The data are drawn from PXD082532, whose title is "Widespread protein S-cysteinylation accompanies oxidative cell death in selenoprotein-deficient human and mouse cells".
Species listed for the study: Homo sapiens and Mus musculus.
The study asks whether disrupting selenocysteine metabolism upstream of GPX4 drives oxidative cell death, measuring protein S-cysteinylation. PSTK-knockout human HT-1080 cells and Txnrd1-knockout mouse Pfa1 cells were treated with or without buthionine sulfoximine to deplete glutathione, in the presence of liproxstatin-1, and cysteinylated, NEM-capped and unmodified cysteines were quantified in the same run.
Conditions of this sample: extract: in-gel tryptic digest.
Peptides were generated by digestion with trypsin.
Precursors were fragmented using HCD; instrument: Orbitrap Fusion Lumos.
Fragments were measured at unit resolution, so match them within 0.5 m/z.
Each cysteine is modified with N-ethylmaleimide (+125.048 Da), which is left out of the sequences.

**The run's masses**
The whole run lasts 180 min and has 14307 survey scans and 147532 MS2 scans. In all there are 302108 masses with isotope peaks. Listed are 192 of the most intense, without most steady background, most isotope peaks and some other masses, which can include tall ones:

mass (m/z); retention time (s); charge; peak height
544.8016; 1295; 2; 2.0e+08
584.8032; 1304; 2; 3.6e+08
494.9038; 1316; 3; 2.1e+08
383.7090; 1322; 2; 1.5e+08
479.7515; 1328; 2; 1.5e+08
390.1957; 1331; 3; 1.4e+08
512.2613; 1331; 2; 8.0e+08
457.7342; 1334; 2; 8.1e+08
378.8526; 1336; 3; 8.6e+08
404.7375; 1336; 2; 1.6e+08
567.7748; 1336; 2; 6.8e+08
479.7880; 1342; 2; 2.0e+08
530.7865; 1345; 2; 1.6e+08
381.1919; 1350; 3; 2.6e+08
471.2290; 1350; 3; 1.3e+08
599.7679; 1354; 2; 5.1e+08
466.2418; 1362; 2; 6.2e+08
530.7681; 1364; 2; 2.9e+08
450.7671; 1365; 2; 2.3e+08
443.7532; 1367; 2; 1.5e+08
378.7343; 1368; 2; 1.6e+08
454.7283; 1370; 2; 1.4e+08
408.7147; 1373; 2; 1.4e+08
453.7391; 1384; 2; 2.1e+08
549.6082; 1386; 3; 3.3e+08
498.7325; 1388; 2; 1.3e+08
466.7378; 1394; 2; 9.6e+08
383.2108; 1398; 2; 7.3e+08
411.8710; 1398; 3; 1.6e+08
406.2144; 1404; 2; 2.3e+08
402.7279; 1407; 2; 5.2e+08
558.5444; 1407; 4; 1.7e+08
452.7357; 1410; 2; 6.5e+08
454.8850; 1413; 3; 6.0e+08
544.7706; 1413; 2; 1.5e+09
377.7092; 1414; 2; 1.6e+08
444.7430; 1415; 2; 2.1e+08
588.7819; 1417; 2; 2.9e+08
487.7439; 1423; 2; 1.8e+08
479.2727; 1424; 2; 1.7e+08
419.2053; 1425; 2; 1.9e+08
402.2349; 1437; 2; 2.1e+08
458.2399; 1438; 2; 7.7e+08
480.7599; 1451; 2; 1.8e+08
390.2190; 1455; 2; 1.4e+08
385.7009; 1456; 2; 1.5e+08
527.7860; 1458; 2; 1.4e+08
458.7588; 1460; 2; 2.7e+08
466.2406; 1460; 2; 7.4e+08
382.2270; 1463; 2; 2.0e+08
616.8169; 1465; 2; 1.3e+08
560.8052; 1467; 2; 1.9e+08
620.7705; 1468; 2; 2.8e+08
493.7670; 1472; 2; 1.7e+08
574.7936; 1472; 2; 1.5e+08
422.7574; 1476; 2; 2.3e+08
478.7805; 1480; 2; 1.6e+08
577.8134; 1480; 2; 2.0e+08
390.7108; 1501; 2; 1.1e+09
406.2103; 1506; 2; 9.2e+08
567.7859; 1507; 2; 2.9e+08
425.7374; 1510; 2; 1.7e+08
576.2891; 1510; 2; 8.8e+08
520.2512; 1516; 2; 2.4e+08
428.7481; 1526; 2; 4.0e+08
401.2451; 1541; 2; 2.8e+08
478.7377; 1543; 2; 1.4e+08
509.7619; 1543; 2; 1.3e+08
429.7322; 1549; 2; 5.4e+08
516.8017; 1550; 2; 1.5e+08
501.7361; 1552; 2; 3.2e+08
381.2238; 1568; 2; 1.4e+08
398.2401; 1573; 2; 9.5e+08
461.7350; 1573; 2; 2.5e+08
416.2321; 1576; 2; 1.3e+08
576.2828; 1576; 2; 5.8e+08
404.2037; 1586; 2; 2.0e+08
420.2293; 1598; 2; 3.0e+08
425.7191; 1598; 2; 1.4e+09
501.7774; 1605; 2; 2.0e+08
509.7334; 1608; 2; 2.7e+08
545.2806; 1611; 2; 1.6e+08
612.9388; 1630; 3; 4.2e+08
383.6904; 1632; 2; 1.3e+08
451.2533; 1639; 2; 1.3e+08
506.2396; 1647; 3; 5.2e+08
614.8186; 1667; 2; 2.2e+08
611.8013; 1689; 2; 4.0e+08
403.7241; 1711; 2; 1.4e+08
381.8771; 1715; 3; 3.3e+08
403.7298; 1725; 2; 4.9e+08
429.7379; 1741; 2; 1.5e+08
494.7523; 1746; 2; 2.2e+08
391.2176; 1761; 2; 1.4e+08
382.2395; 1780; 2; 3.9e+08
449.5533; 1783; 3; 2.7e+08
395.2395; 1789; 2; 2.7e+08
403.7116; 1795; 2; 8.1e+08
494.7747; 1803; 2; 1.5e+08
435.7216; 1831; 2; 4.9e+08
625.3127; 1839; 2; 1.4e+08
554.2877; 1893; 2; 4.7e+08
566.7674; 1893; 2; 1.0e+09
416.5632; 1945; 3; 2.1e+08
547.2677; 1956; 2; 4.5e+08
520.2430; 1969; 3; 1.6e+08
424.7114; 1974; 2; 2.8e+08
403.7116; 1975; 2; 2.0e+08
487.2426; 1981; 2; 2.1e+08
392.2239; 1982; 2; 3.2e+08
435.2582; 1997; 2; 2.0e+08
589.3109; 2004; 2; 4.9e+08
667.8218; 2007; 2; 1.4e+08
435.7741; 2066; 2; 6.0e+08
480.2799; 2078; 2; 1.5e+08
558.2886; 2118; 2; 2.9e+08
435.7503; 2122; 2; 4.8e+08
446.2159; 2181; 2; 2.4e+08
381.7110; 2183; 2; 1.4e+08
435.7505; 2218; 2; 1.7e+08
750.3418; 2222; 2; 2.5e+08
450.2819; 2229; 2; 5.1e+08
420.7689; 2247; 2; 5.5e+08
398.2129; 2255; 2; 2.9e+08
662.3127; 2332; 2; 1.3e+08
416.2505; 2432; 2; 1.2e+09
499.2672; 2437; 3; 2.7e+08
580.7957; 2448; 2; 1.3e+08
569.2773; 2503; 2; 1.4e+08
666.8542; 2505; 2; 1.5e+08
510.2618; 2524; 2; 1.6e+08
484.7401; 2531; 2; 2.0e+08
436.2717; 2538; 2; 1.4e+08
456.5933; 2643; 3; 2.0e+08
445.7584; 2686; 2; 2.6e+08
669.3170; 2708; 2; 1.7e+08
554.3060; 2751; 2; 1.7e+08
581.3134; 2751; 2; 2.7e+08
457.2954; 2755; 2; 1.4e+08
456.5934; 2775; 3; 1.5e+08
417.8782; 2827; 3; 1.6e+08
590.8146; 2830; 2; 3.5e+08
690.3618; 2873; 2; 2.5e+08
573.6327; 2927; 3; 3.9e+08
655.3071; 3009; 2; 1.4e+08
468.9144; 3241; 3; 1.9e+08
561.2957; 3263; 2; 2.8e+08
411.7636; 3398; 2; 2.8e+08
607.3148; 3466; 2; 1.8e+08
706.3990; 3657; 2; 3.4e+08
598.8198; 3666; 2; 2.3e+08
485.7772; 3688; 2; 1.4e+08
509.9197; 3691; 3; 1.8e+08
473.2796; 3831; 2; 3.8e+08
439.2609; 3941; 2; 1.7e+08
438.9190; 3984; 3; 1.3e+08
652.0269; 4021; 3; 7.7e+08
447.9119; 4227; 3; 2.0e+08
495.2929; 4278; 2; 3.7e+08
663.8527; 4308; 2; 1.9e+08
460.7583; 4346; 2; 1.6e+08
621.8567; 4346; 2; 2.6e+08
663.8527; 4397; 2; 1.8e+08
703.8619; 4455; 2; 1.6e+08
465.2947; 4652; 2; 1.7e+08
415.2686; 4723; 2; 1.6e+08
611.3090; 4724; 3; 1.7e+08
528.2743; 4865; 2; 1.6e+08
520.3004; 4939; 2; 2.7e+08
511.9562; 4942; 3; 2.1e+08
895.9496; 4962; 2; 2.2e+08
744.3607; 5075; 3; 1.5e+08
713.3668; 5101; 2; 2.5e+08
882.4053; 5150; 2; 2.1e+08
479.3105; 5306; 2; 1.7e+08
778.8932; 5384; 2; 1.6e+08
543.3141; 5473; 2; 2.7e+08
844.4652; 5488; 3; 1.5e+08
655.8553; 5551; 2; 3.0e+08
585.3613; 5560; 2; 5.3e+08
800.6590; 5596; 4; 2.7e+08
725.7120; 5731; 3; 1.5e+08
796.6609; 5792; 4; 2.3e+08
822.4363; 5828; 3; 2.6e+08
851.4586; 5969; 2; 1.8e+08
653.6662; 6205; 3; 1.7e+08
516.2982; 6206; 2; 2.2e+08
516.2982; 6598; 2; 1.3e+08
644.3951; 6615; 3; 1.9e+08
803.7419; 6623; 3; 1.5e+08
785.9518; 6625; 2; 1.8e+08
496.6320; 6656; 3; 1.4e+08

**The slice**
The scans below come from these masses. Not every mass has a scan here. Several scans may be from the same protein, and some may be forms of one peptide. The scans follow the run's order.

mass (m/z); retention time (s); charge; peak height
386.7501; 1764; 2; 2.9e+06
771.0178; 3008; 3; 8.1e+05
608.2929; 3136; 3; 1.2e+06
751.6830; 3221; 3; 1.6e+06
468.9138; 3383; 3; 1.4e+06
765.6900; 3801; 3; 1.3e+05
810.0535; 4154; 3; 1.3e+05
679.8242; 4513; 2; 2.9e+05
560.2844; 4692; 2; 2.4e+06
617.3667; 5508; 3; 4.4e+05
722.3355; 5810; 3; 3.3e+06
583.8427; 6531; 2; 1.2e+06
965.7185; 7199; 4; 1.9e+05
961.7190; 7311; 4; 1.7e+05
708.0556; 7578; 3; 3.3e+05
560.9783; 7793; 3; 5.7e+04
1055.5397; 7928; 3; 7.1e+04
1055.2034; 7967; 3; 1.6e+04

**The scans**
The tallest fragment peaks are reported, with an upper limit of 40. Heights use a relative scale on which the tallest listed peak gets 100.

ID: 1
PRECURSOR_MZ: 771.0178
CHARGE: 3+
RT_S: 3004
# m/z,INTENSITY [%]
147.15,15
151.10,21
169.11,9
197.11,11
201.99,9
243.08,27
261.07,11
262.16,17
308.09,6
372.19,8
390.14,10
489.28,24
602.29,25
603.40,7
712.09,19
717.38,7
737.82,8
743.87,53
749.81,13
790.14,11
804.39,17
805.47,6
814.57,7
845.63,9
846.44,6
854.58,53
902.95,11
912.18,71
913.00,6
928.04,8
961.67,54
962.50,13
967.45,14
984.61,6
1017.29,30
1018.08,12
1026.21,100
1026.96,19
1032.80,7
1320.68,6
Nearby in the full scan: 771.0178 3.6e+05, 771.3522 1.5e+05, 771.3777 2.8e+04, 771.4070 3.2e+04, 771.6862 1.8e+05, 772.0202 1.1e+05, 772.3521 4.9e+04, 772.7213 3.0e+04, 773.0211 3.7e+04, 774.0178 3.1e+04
Top hit: [+42.0106]-AM[+15.9949]EVDERPTEQYSDIGGLDK
Confidence: 0.75
Close rivals: none in contention
Protein: 26S proteasome regulatory subunit 6A (PSMC3, P17980, Homo sapiens), if the peptide is right
Peak identities:
1026.21	y18++
912.18	y16++ or b15++
961.67	y17++
854.58	y15++
243.08	b2-H2O
602.29	y6
489.28	y5
712.09	y13++
804.39	y8
262.16	y2
147.15	y1
967.45	y9
790.14	y14++
902.95	b15-H2O++ or y16-H2O++
261.07	b2
390.14	b3
845.63	y15-H2O++
372.19	b3-H2O
717.38	y7
603.40	y6 iso1
805.47	y8 iso1

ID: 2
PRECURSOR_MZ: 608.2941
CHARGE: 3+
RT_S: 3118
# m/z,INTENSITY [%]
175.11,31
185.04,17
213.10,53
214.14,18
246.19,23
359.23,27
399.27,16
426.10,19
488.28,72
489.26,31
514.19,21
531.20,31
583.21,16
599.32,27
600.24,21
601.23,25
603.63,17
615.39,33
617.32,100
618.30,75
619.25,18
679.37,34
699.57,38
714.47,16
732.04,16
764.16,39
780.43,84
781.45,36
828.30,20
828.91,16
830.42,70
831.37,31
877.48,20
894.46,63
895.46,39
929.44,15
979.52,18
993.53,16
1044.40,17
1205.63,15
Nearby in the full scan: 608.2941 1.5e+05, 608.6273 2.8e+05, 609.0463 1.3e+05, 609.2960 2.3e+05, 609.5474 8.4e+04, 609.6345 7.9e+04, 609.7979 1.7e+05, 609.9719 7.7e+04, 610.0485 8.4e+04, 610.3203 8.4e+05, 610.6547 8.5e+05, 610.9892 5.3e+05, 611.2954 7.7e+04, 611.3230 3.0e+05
Top hit: [+42.0106]-KM[+15.9949]NVSPDVNYEELAR
Confidence: 0.85
Close rivals: none in contention
Protein: 26S proteasome regulatory subunit 6A (PSMC3, P17980, Homo sapiens)
Peak identities:
617.32	y5
780.43	y6
488.28	y4
830.42	b7
894.46	y7
895.46	y7 iso1
781.45	y6 iso1
831.37	b7 iso1
489.26	y4 iso1
531.20	b4
175.11	y1
359.23	y3
599.32	y5-H2O
601.23	b5-NH3
246.19	y2
514.19	b4-NH3
603.63	y10++ or b10++
993.53	y8
929.44	b8
1205.63	y10

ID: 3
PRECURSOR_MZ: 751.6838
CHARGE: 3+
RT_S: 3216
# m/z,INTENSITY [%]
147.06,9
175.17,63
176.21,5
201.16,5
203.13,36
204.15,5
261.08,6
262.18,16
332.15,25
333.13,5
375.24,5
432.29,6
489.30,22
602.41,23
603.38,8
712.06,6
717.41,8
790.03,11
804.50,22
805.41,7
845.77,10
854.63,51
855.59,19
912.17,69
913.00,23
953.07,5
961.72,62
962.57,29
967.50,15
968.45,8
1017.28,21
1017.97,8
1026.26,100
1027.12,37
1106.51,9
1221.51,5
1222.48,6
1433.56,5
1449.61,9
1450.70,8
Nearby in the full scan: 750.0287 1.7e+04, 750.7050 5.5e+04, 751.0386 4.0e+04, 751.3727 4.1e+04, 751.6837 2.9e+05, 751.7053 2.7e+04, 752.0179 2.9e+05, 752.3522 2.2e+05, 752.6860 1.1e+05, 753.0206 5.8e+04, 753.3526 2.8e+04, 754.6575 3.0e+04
Top hit: AMEVDERPTEQYSDIGGLDK
Confidence: 0.99
Close rivals: none in contention
Protein: 26S proteasome regulatory subunit 6A (PSMC3, P17980, Homo sapiens)
Peak identities:
1026.26	y18++
912.17	y16++
175.17	a2
961.72	y17++
854.63	y15++
203.13	b2
332.15	b3
602.41	y6
804.50	y8
489.30	y5
1017.28	y18-H2O++
262.18	y2
967.50	y9
790.03	y14++
845.77	y15-H2O++ or y15-NH3++
147.06	y1
1449.61	b12
717.41	y7
603.38	y6 iso1
1450.70	b12 iso1
968.45	y9 iso1
805.41	y8 iso1
432.29	y4
712.06	y13++
375.24	y3

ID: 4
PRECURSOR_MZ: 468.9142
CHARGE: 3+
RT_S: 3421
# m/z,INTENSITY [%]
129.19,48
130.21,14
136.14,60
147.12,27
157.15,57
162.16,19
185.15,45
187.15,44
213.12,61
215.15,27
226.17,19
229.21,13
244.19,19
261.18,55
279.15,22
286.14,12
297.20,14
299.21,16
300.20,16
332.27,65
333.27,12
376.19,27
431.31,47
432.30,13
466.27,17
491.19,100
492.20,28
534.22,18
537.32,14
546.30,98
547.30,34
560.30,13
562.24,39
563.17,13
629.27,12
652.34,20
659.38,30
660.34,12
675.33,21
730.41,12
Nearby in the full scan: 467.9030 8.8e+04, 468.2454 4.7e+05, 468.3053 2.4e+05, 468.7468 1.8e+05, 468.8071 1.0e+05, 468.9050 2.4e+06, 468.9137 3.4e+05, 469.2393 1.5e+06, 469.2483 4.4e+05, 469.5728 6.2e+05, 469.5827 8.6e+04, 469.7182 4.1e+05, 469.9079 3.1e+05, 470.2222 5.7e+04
Top hit: [+42.0106]-AFAERIIHDYK
Confidence: 0.85
Close rivals: none in contention
Protein: CREB-binding protein (CREBBP, Q92793, Homo sapiens)
Peak identities:
491.19	b8++
332.27	b3
213.12	y3++
136.14	Y immonium
261.18	b2
129.19	y1-H2O
431.31	y10+++
562.24	y4
147.12	y1
675.33	y5
300.20	b5-H2O++
537.32	y8++
563.17	y4 iso1
730.41	b6

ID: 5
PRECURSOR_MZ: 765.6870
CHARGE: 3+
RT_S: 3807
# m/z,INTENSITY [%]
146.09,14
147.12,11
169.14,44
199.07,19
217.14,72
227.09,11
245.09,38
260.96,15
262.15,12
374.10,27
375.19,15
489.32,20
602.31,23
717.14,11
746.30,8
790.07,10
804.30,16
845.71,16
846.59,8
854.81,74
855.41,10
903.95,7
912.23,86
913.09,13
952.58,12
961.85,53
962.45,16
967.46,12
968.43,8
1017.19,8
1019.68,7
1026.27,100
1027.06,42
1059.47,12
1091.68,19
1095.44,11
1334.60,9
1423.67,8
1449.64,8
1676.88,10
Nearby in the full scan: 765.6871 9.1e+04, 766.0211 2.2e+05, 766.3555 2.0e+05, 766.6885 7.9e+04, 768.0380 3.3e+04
Relative to scan 3, this peptide measures about 42.01 Da heavier. Recurring here: scan 3's y5, y6, y8, y9, y15++, y16++, y17++ and y18++. Moved by the same mass: that scan's b2 to 245.09, b3 to 374.10.
Top hit: [+42.0106]-AMEVDERPTEQYSDIGGLDK
Confidence: 0.80
Close rivals: none in contention
Protein: 26S proteasome regulatory subunit 6A (PSMC3, P17980, Homo sapiens), if the peptide is right
Peak identities:
1026.27	y18++
912.23	y16++
854.81	y15++
217.14	a2
961.85	y17++
245.09	b2
374.10	b3
602.31	y6
489.32	y5
1091.68	y19++
804.30	y8
375.19	y3
967.46	y9
262.15	y2
147.12	y1
227.09	b2-H2O
1095.44	y10
717.14	b6
855.41	b7-H2O
790.07	y14++ or b13++
1017.19	y18-H2O++
746.30	b12++
968.43	y9 iso1
903.95	b15++

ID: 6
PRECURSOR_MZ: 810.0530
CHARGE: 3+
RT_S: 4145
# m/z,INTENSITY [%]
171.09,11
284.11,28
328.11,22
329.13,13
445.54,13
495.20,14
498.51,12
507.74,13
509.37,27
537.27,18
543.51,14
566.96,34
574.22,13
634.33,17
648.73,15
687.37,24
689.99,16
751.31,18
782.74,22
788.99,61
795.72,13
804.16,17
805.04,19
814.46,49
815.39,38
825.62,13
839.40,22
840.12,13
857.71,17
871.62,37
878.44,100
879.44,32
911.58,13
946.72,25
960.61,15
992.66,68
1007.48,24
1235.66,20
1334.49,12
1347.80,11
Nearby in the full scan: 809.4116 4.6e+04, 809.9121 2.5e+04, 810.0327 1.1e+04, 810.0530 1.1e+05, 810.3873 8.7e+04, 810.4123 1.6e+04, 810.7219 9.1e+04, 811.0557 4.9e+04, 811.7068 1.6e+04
Top hit: RGATELTHEDYM[+15.9949]EGILEVQAK, carrying a sodium ion in place of a proton (+21.982 Da) at an undetermined site
Confidence: 0.90
Close rivals: none in contention
Protein: 26S proteasome regulatory subunit 6A (PSMC3, P17980, Homo sapiens)
Peak identities:
992.66	b17++
814.46	b14++
871.62	b15++
566.96	b10++
946.72	y16++
687.37	y6
328.11	y3-H2O
839.40	y14++ or y8-H2O
537.27	b5
751.31	b7
857.71	y8
804.16	precursor-H2O+++
648.73	y11++ or b11++
574.22	y5

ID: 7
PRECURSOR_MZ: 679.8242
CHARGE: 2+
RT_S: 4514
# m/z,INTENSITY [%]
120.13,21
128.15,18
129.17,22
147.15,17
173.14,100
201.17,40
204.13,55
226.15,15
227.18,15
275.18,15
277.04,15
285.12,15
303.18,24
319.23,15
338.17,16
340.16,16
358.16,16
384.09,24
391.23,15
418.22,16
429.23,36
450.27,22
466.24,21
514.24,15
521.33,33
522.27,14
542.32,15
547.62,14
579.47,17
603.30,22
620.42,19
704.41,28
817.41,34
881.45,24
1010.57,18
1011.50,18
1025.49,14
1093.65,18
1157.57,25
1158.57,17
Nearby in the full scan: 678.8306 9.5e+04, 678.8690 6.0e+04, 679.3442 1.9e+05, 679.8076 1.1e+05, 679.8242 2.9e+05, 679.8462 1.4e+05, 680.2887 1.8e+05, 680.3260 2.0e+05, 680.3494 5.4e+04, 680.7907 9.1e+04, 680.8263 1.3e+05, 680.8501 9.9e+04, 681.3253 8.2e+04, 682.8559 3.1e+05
Top hit: CEAIITHFN[+0.9840]GK
Confidence: 0.99
Close rivals: none in contention
Protein: RNA-binding motif, single-stranded-interacting protein 2 (RBMS2, Q15434, Homo sapiens)
Peak identities:
204.13	y2
201.17	a1
429.23	b3
817.41	y7
704.41	y6
129.17	y1-H2O
603.30	y5
120.13	F immonium
466.24	y4
147.15	y1
340.16	b2-H2O
358.16	b2
319.23	y3
514.24	a4
542.32	b4

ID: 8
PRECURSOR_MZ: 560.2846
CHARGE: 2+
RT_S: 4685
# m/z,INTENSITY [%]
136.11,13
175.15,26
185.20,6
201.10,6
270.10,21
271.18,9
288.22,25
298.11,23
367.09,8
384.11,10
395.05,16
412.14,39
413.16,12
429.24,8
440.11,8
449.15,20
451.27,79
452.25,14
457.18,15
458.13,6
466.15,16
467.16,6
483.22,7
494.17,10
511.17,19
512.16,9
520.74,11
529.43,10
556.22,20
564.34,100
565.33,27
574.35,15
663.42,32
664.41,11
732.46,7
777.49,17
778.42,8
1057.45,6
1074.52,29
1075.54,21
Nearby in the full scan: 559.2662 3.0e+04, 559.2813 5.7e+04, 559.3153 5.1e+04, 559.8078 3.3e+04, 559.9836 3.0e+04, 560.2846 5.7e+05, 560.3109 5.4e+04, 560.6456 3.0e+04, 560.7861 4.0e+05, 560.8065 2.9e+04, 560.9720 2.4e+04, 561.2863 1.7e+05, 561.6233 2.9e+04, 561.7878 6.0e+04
Top hit: CNNVLYIR
Confidence: 0.99
Close rivals: none in contention
Protein: Small nuclear ribonucleoprotein F (SNRPF, P62306, Homo sapiens)
Peak identities:
564.34	y4
451.27	y3
663.42	y5
565.33	y4 iso1
175.15	y1
288.22	y2
556.22	b4
777.49	y6
457.18	b3
452.25	y3 iso1
136.11	Y immonium
664.41	y5 iso1
778.42	y6 iso1
440.11	b3-NH3
429.24	a3
201.10	a1
458.13	b3 iso1

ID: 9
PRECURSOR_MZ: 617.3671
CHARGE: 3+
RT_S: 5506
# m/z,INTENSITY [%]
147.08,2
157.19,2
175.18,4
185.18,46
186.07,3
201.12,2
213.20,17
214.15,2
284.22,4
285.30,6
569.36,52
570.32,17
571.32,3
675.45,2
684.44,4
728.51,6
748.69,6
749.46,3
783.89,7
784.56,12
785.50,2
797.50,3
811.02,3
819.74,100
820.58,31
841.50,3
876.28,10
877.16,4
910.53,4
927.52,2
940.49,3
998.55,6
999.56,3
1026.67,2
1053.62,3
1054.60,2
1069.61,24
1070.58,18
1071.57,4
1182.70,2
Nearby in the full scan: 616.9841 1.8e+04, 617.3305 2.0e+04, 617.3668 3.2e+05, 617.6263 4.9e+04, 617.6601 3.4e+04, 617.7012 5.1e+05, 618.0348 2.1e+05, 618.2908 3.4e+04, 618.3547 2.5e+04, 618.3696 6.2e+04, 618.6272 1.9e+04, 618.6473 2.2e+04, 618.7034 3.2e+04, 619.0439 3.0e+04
Top hit: VIAATNRVDILDPALLR
Confidence: 0.99
Close rivals: none in contention
Protein: 26S proteasome regulatory subunit 6A (PSMC3, P17980, Homo sapiens)
Peak identities:
819.74	y15++
569.36	y5
185.18	a2
213.20	b2
876.28	y16++
783.89	y14++
748.69	y13++
285.30	y5++
684.44	y6
910.53	y8
284.22	b3
175.18	y1
940.49	b9
797.50	y7
1053.62	b10
157.19	y1-H2O

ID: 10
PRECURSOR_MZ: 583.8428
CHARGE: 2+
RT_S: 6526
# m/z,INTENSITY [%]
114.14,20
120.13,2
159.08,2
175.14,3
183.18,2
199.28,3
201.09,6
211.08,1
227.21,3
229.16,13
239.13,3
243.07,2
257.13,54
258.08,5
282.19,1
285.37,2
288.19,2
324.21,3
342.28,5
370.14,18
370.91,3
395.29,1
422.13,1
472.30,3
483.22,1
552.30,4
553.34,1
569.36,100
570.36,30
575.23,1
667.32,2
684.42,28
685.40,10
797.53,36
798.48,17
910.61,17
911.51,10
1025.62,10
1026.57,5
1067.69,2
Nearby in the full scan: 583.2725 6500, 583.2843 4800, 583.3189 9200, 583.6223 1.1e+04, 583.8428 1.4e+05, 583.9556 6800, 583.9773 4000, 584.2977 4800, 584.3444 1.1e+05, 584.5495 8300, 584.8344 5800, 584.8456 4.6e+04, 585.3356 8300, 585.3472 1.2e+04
Compared with scan 9, this peptide measures about 683.41 Da lighter. The peaks in common include that scan's y1, y5, y5++, y6, y7 and y8. Moved by the same mass: scan 9's b9 to 257.13 (b2 here), b10 to 370.14 (b3 here).
Top hit: [+42.0106]-VDILDPALLR
Confidence: 0.85
Close rivals: none in contention
Protein: 26S proteasome regulatory subunit 6A (PSMC3, P17980, Homo sapiens)
Peak identities:
569.36	y5
257.13	b2
797.53	y7
570.36	y5 iso1
684.42	y6
114.14	a1
370.14	b3
910.61	y8
798.48	y7 iso1
229.16	a2
911.51	y8 iso1
1025.62	y9
685.40	y6 iso1
1026.57	y9 iso1
342.28	a3
552.30	y5-NH3
239.13	b2-H2O
175.14	y1
472.30	y4
285.37	y5++
288.19	y2
553.34	y5-NH3 iso1

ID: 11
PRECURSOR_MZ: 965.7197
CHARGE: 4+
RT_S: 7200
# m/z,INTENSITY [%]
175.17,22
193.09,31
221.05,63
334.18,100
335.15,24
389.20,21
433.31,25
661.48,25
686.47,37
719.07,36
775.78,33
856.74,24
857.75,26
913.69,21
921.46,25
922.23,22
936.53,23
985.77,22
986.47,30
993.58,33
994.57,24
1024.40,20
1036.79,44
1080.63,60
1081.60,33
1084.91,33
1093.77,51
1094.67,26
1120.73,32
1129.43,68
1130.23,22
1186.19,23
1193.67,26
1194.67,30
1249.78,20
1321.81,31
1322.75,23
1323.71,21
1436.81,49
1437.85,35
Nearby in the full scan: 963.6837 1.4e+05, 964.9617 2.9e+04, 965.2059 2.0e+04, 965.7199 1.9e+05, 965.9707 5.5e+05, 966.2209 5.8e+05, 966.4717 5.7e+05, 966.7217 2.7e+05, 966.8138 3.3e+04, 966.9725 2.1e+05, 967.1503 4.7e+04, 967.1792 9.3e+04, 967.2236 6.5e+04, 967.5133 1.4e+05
Top hit: GYLVSVDGYM[+15.9949]NM[+15.9949]QLANTEEYIDGALSGHLGEVLIR
Confidence: 0.99
Close rivals: none in contention
Protein: Small nuclear ribonucleoprotein F (SNRPF, P62306, Homo sapiens)
Peak identities:
334.18	b3
1129.43	y21++
221.05	b2
1080.63	y10
1093.77	y20++
1436.81	y14
1036.79	y19++
686.47	y6
719.07	y14++
1437.85	y14 iso1
993.58	y9
1081.60	y10 iso1
1321.81	y13
193.09	a2
986.47	y18++
1193.67	y11
661.48	y13++
921.46	y17++
433.31	b4
994.57	y9 iso1
1322.75	y13 iso1
936.53	y8
175.17	y1
1249.78	y23++

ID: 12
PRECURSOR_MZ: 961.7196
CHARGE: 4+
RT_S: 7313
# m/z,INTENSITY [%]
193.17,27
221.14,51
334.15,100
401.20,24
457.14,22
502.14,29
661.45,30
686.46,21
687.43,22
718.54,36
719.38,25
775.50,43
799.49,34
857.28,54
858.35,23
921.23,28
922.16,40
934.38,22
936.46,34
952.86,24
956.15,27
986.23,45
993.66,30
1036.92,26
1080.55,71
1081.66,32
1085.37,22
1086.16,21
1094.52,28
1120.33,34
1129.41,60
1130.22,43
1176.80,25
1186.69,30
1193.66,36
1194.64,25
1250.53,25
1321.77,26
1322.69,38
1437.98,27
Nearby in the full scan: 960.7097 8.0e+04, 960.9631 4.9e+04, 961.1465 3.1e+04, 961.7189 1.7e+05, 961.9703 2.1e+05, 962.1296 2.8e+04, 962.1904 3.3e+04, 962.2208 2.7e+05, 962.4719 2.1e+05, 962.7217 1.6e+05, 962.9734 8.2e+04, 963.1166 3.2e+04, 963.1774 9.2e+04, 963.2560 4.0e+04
Compared with scan 11, this peptide measures about 16.00 Da lighter. The peaks in common include scan 11's y9, y10, y11, y13, y13++, y18++, y19++ and y21++.
Top hit: GYLVSVDGYMNM[+15.9949]QLANTEEYIDGALSGHLGEVLIR
Confidence: 0.55
Close rivals: GYLVSVDGYM[+15.9949]NMQLANTEEYIDGALSGHLGEVLIR (0.40)
Protein: Small nuclear ribonucleoprotein F (SNRPF, P62306, Homo sapiens)
Peak identities, taking the likeliest candidate:
334.15	b3
1080.55	y10
1129.41	y21++
221.14	b2
986.23	y18++
775.50	y15++
1193.66	y11
799.49	y7
936.46	y8
1081.66	y10 iso1
993.66	y9
661.45	y13++
502.14	b5-H2O
193.17	a2
1321.77	y13
1036.92	y19++
1194.64	y11 iso1
1176.80	y22-H2O++ or y11-NH3
401.20	y3
1085.37	b10
686.46	y6

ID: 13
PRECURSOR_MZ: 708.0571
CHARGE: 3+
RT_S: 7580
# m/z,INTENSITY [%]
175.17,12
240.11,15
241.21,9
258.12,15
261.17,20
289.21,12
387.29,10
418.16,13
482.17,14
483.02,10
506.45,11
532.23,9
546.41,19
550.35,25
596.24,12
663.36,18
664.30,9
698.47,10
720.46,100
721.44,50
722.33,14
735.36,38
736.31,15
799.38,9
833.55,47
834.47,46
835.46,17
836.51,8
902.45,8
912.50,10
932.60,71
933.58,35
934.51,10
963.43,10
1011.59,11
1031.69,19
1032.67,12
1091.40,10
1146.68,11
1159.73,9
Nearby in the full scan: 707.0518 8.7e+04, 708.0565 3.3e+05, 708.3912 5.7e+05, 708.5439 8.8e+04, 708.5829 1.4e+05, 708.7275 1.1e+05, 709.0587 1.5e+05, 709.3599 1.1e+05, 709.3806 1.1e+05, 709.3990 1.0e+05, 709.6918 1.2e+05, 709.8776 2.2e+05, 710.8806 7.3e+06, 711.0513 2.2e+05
Top hit: [+42.0106]-VFSSSQGVEQVVLGLYIVR
Confidence: 0.80
Close rivals: none in contention
Protein: U6 snRNA-associated Sm-like protein LSm8 (LSM8, O95777, Homo sapiens), if the peptide is right
Peak identities:
720.46	y6
932.60	y8
721.44	y6 iso1
833.55	y7
735.36	b7
933.58	y8 iso1
550.35	y4
261.17	a2
546.41	b10++
1031.69	y9
663.36	y5
736.31	b7 iso1
482.17	b9++
1032.67	y9 iso1
289.21	b2
596.24	b11++
175.17	y1
387.29	y3
1091.40	b10
963.43	b9
1159.73	y10
664.30	y5 iso1
532.23	b5-H2O

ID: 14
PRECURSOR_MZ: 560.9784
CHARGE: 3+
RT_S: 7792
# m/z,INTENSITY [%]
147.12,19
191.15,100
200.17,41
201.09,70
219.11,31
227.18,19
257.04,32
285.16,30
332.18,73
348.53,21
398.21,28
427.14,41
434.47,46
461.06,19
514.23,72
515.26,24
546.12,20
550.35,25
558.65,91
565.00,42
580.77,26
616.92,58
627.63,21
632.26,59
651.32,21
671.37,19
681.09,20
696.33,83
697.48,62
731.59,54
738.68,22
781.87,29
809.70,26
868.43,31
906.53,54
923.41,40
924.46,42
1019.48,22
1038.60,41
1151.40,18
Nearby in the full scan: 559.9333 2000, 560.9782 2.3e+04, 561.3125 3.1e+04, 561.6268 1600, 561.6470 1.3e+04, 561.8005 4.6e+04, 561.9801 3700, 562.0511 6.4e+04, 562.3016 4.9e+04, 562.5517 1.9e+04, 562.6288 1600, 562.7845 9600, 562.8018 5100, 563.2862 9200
Top hit: AFLISLLNLFDDTAK
Confidence: 0.99
Close rivals: none in contention
Protein: Nipped-B-like protein (NIPBL, Q6KC79, Homo sapiens)
Peak identities:
191.15	a2
696.33	y6
332.18	b3
201.09	b2-H2O or y2-NH3
200.17	y2-H2O
923.41	y8
219.11	b2
1019.48	y9-NH3
348.53	y6++
147.12	y1

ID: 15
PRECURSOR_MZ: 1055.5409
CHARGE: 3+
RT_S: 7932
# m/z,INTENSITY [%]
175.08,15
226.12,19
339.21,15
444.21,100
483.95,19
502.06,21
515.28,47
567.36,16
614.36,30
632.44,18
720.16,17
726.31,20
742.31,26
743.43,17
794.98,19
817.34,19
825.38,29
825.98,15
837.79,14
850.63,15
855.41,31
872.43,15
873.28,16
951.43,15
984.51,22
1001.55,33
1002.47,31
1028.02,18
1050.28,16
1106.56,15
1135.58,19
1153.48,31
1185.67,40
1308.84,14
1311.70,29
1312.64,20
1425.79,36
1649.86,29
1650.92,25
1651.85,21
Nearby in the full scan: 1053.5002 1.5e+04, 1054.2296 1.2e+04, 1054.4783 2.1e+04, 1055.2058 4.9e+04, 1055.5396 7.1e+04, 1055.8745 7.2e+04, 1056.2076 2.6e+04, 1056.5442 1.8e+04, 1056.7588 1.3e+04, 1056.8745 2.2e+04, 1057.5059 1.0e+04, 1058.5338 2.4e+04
Top hit: M[+15.9949]ALDALLQEIALSEPQLCEVLQVAGPDR as its M+1 isotope
Confidence: 0.90
Close rivals: none in contention
Protein: Zinc finger CCCH-type antiviral protein 1 (ZC3HAV1, Q7Z2W4, Homo sapiens)
Peak identities:
444.21	y4
515.28	y5
1185.67	b11
1001.55	b9
855.41	y8
614.36	y6
825.38	y14++
1649.86	y14
1311.70	y11
742.31	y7
1650.92	y14 iso1
984.51	b9-NH3
726.31	b7-H2O
1312.64	y11 iso1
872.43	b8
175.08	y1

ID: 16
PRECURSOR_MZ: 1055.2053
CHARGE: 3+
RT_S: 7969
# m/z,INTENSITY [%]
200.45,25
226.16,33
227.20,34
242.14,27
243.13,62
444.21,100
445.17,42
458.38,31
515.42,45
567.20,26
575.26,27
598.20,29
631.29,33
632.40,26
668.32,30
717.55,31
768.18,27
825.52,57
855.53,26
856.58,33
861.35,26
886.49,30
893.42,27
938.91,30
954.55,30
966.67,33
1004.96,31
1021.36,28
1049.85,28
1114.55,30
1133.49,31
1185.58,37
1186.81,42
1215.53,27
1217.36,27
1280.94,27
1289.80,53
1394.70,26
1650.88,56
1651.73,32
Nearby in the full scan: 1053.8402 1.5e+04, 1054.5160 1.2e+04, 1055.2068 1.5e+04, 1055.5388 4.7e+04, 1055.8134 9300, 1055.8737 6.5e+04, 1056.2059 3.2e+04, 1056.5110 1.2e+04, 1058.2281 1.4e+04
Top hit: M[+15.9949]ALDALLQEIALSEPQLCEVLQVAGPDR
Confidence: 0.90
Close rivals: none in contention
Protein: Zinc finger CCCH-type antiviral protein 1 (ZC3HAV1, Q7Z2W4, Homo sapiens)
Peak identities:
444.21	y4
825.52	y14++
515.42	y5
1185.58	b11
631.29	b6
1114.55	b10
954.55	y9
861.35	b16-H2O++
855.53	y8

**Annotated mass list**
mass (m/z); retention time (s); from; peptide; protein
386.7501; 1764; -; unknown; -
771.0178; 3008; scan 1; [+42.0106]-AM[+15.9949]EVDERPTEQYSDIGGLDK (uncertain); PSMC3, if the peptide is right
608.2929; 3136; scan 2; [+42.0106]-KM[+15.9949]NVSPDVNYEELAR; PSMC3
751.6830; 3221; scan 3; AMEVDERPTEQYSDIGGLDK; PSMC3
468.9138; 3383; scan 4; [+42.0106]-AFAERIIHDYK; CREBBP
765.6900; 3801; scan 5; [+42.0106]-AMEVDERPTEQYSDIGGLDK (uncertain); PSMC3, if the peptide is right
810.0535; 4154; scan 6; RGATELTHEDYM[+15.9949]EGILEVQAK plus a sodium ion in place of a proton (+21.982 Da), site not determined; PSMC3
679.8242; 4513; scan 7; CEAIITHFN[+0.9840]GK; RBMS2
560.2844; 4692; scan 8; CNNVLYIR; SNRPF
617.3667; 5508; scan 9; VIAATNRVDILDPALLR; PSMC3
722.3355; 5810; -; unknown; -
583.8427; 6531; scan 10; [+42.0106]-VDILDPALLR; PSMC3
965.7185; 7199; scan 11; GYLVSVDGYM[+15.9949]NM[+15.9949]QLANTEEYIDGALSGHLGEVLIR; SNRPF
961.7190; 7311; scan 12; GYLVSVDGYMNM[+15.9949]QLANTEEYIDGALSGHLGEVLIR (site uncertain); SNRPF
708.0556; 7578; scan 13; [+42.0106]-VFSSSQGVEQVVLGLYIVR (uncertain); LSM8, if the peptide is right
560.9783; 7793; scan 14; AFLISLLNLFDDTAK; NIPBL
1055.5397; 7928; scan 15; M[+15.9949]ALDALLQEIALSEPQLCEVLQVAGPDR as its M+1 isotope; ZC3HAV1
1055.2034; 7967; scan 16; M[+15.9949]ALDALLQEIALSEPQLCEVLQVAGPDR; ZC3HAV1

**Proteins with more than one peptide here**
- Scans 2, 3, 6, 9 and 10: 5 peptides of 26S proteasome regulatory subunit 6A (PSMC3, P17980, Homo sapiens). These scans cover residues 174-193, 328-344, 372-386 and 410-430 of its 439 residues. Scans 1 and 5 may belong here too.
- Scans 8, 11 and 12: 2 peptides of Small nuclear ribonucleoprotein F (SNRPF, P62306, Homo sapiens). These scans cover residues 31-73 of its 86 residues.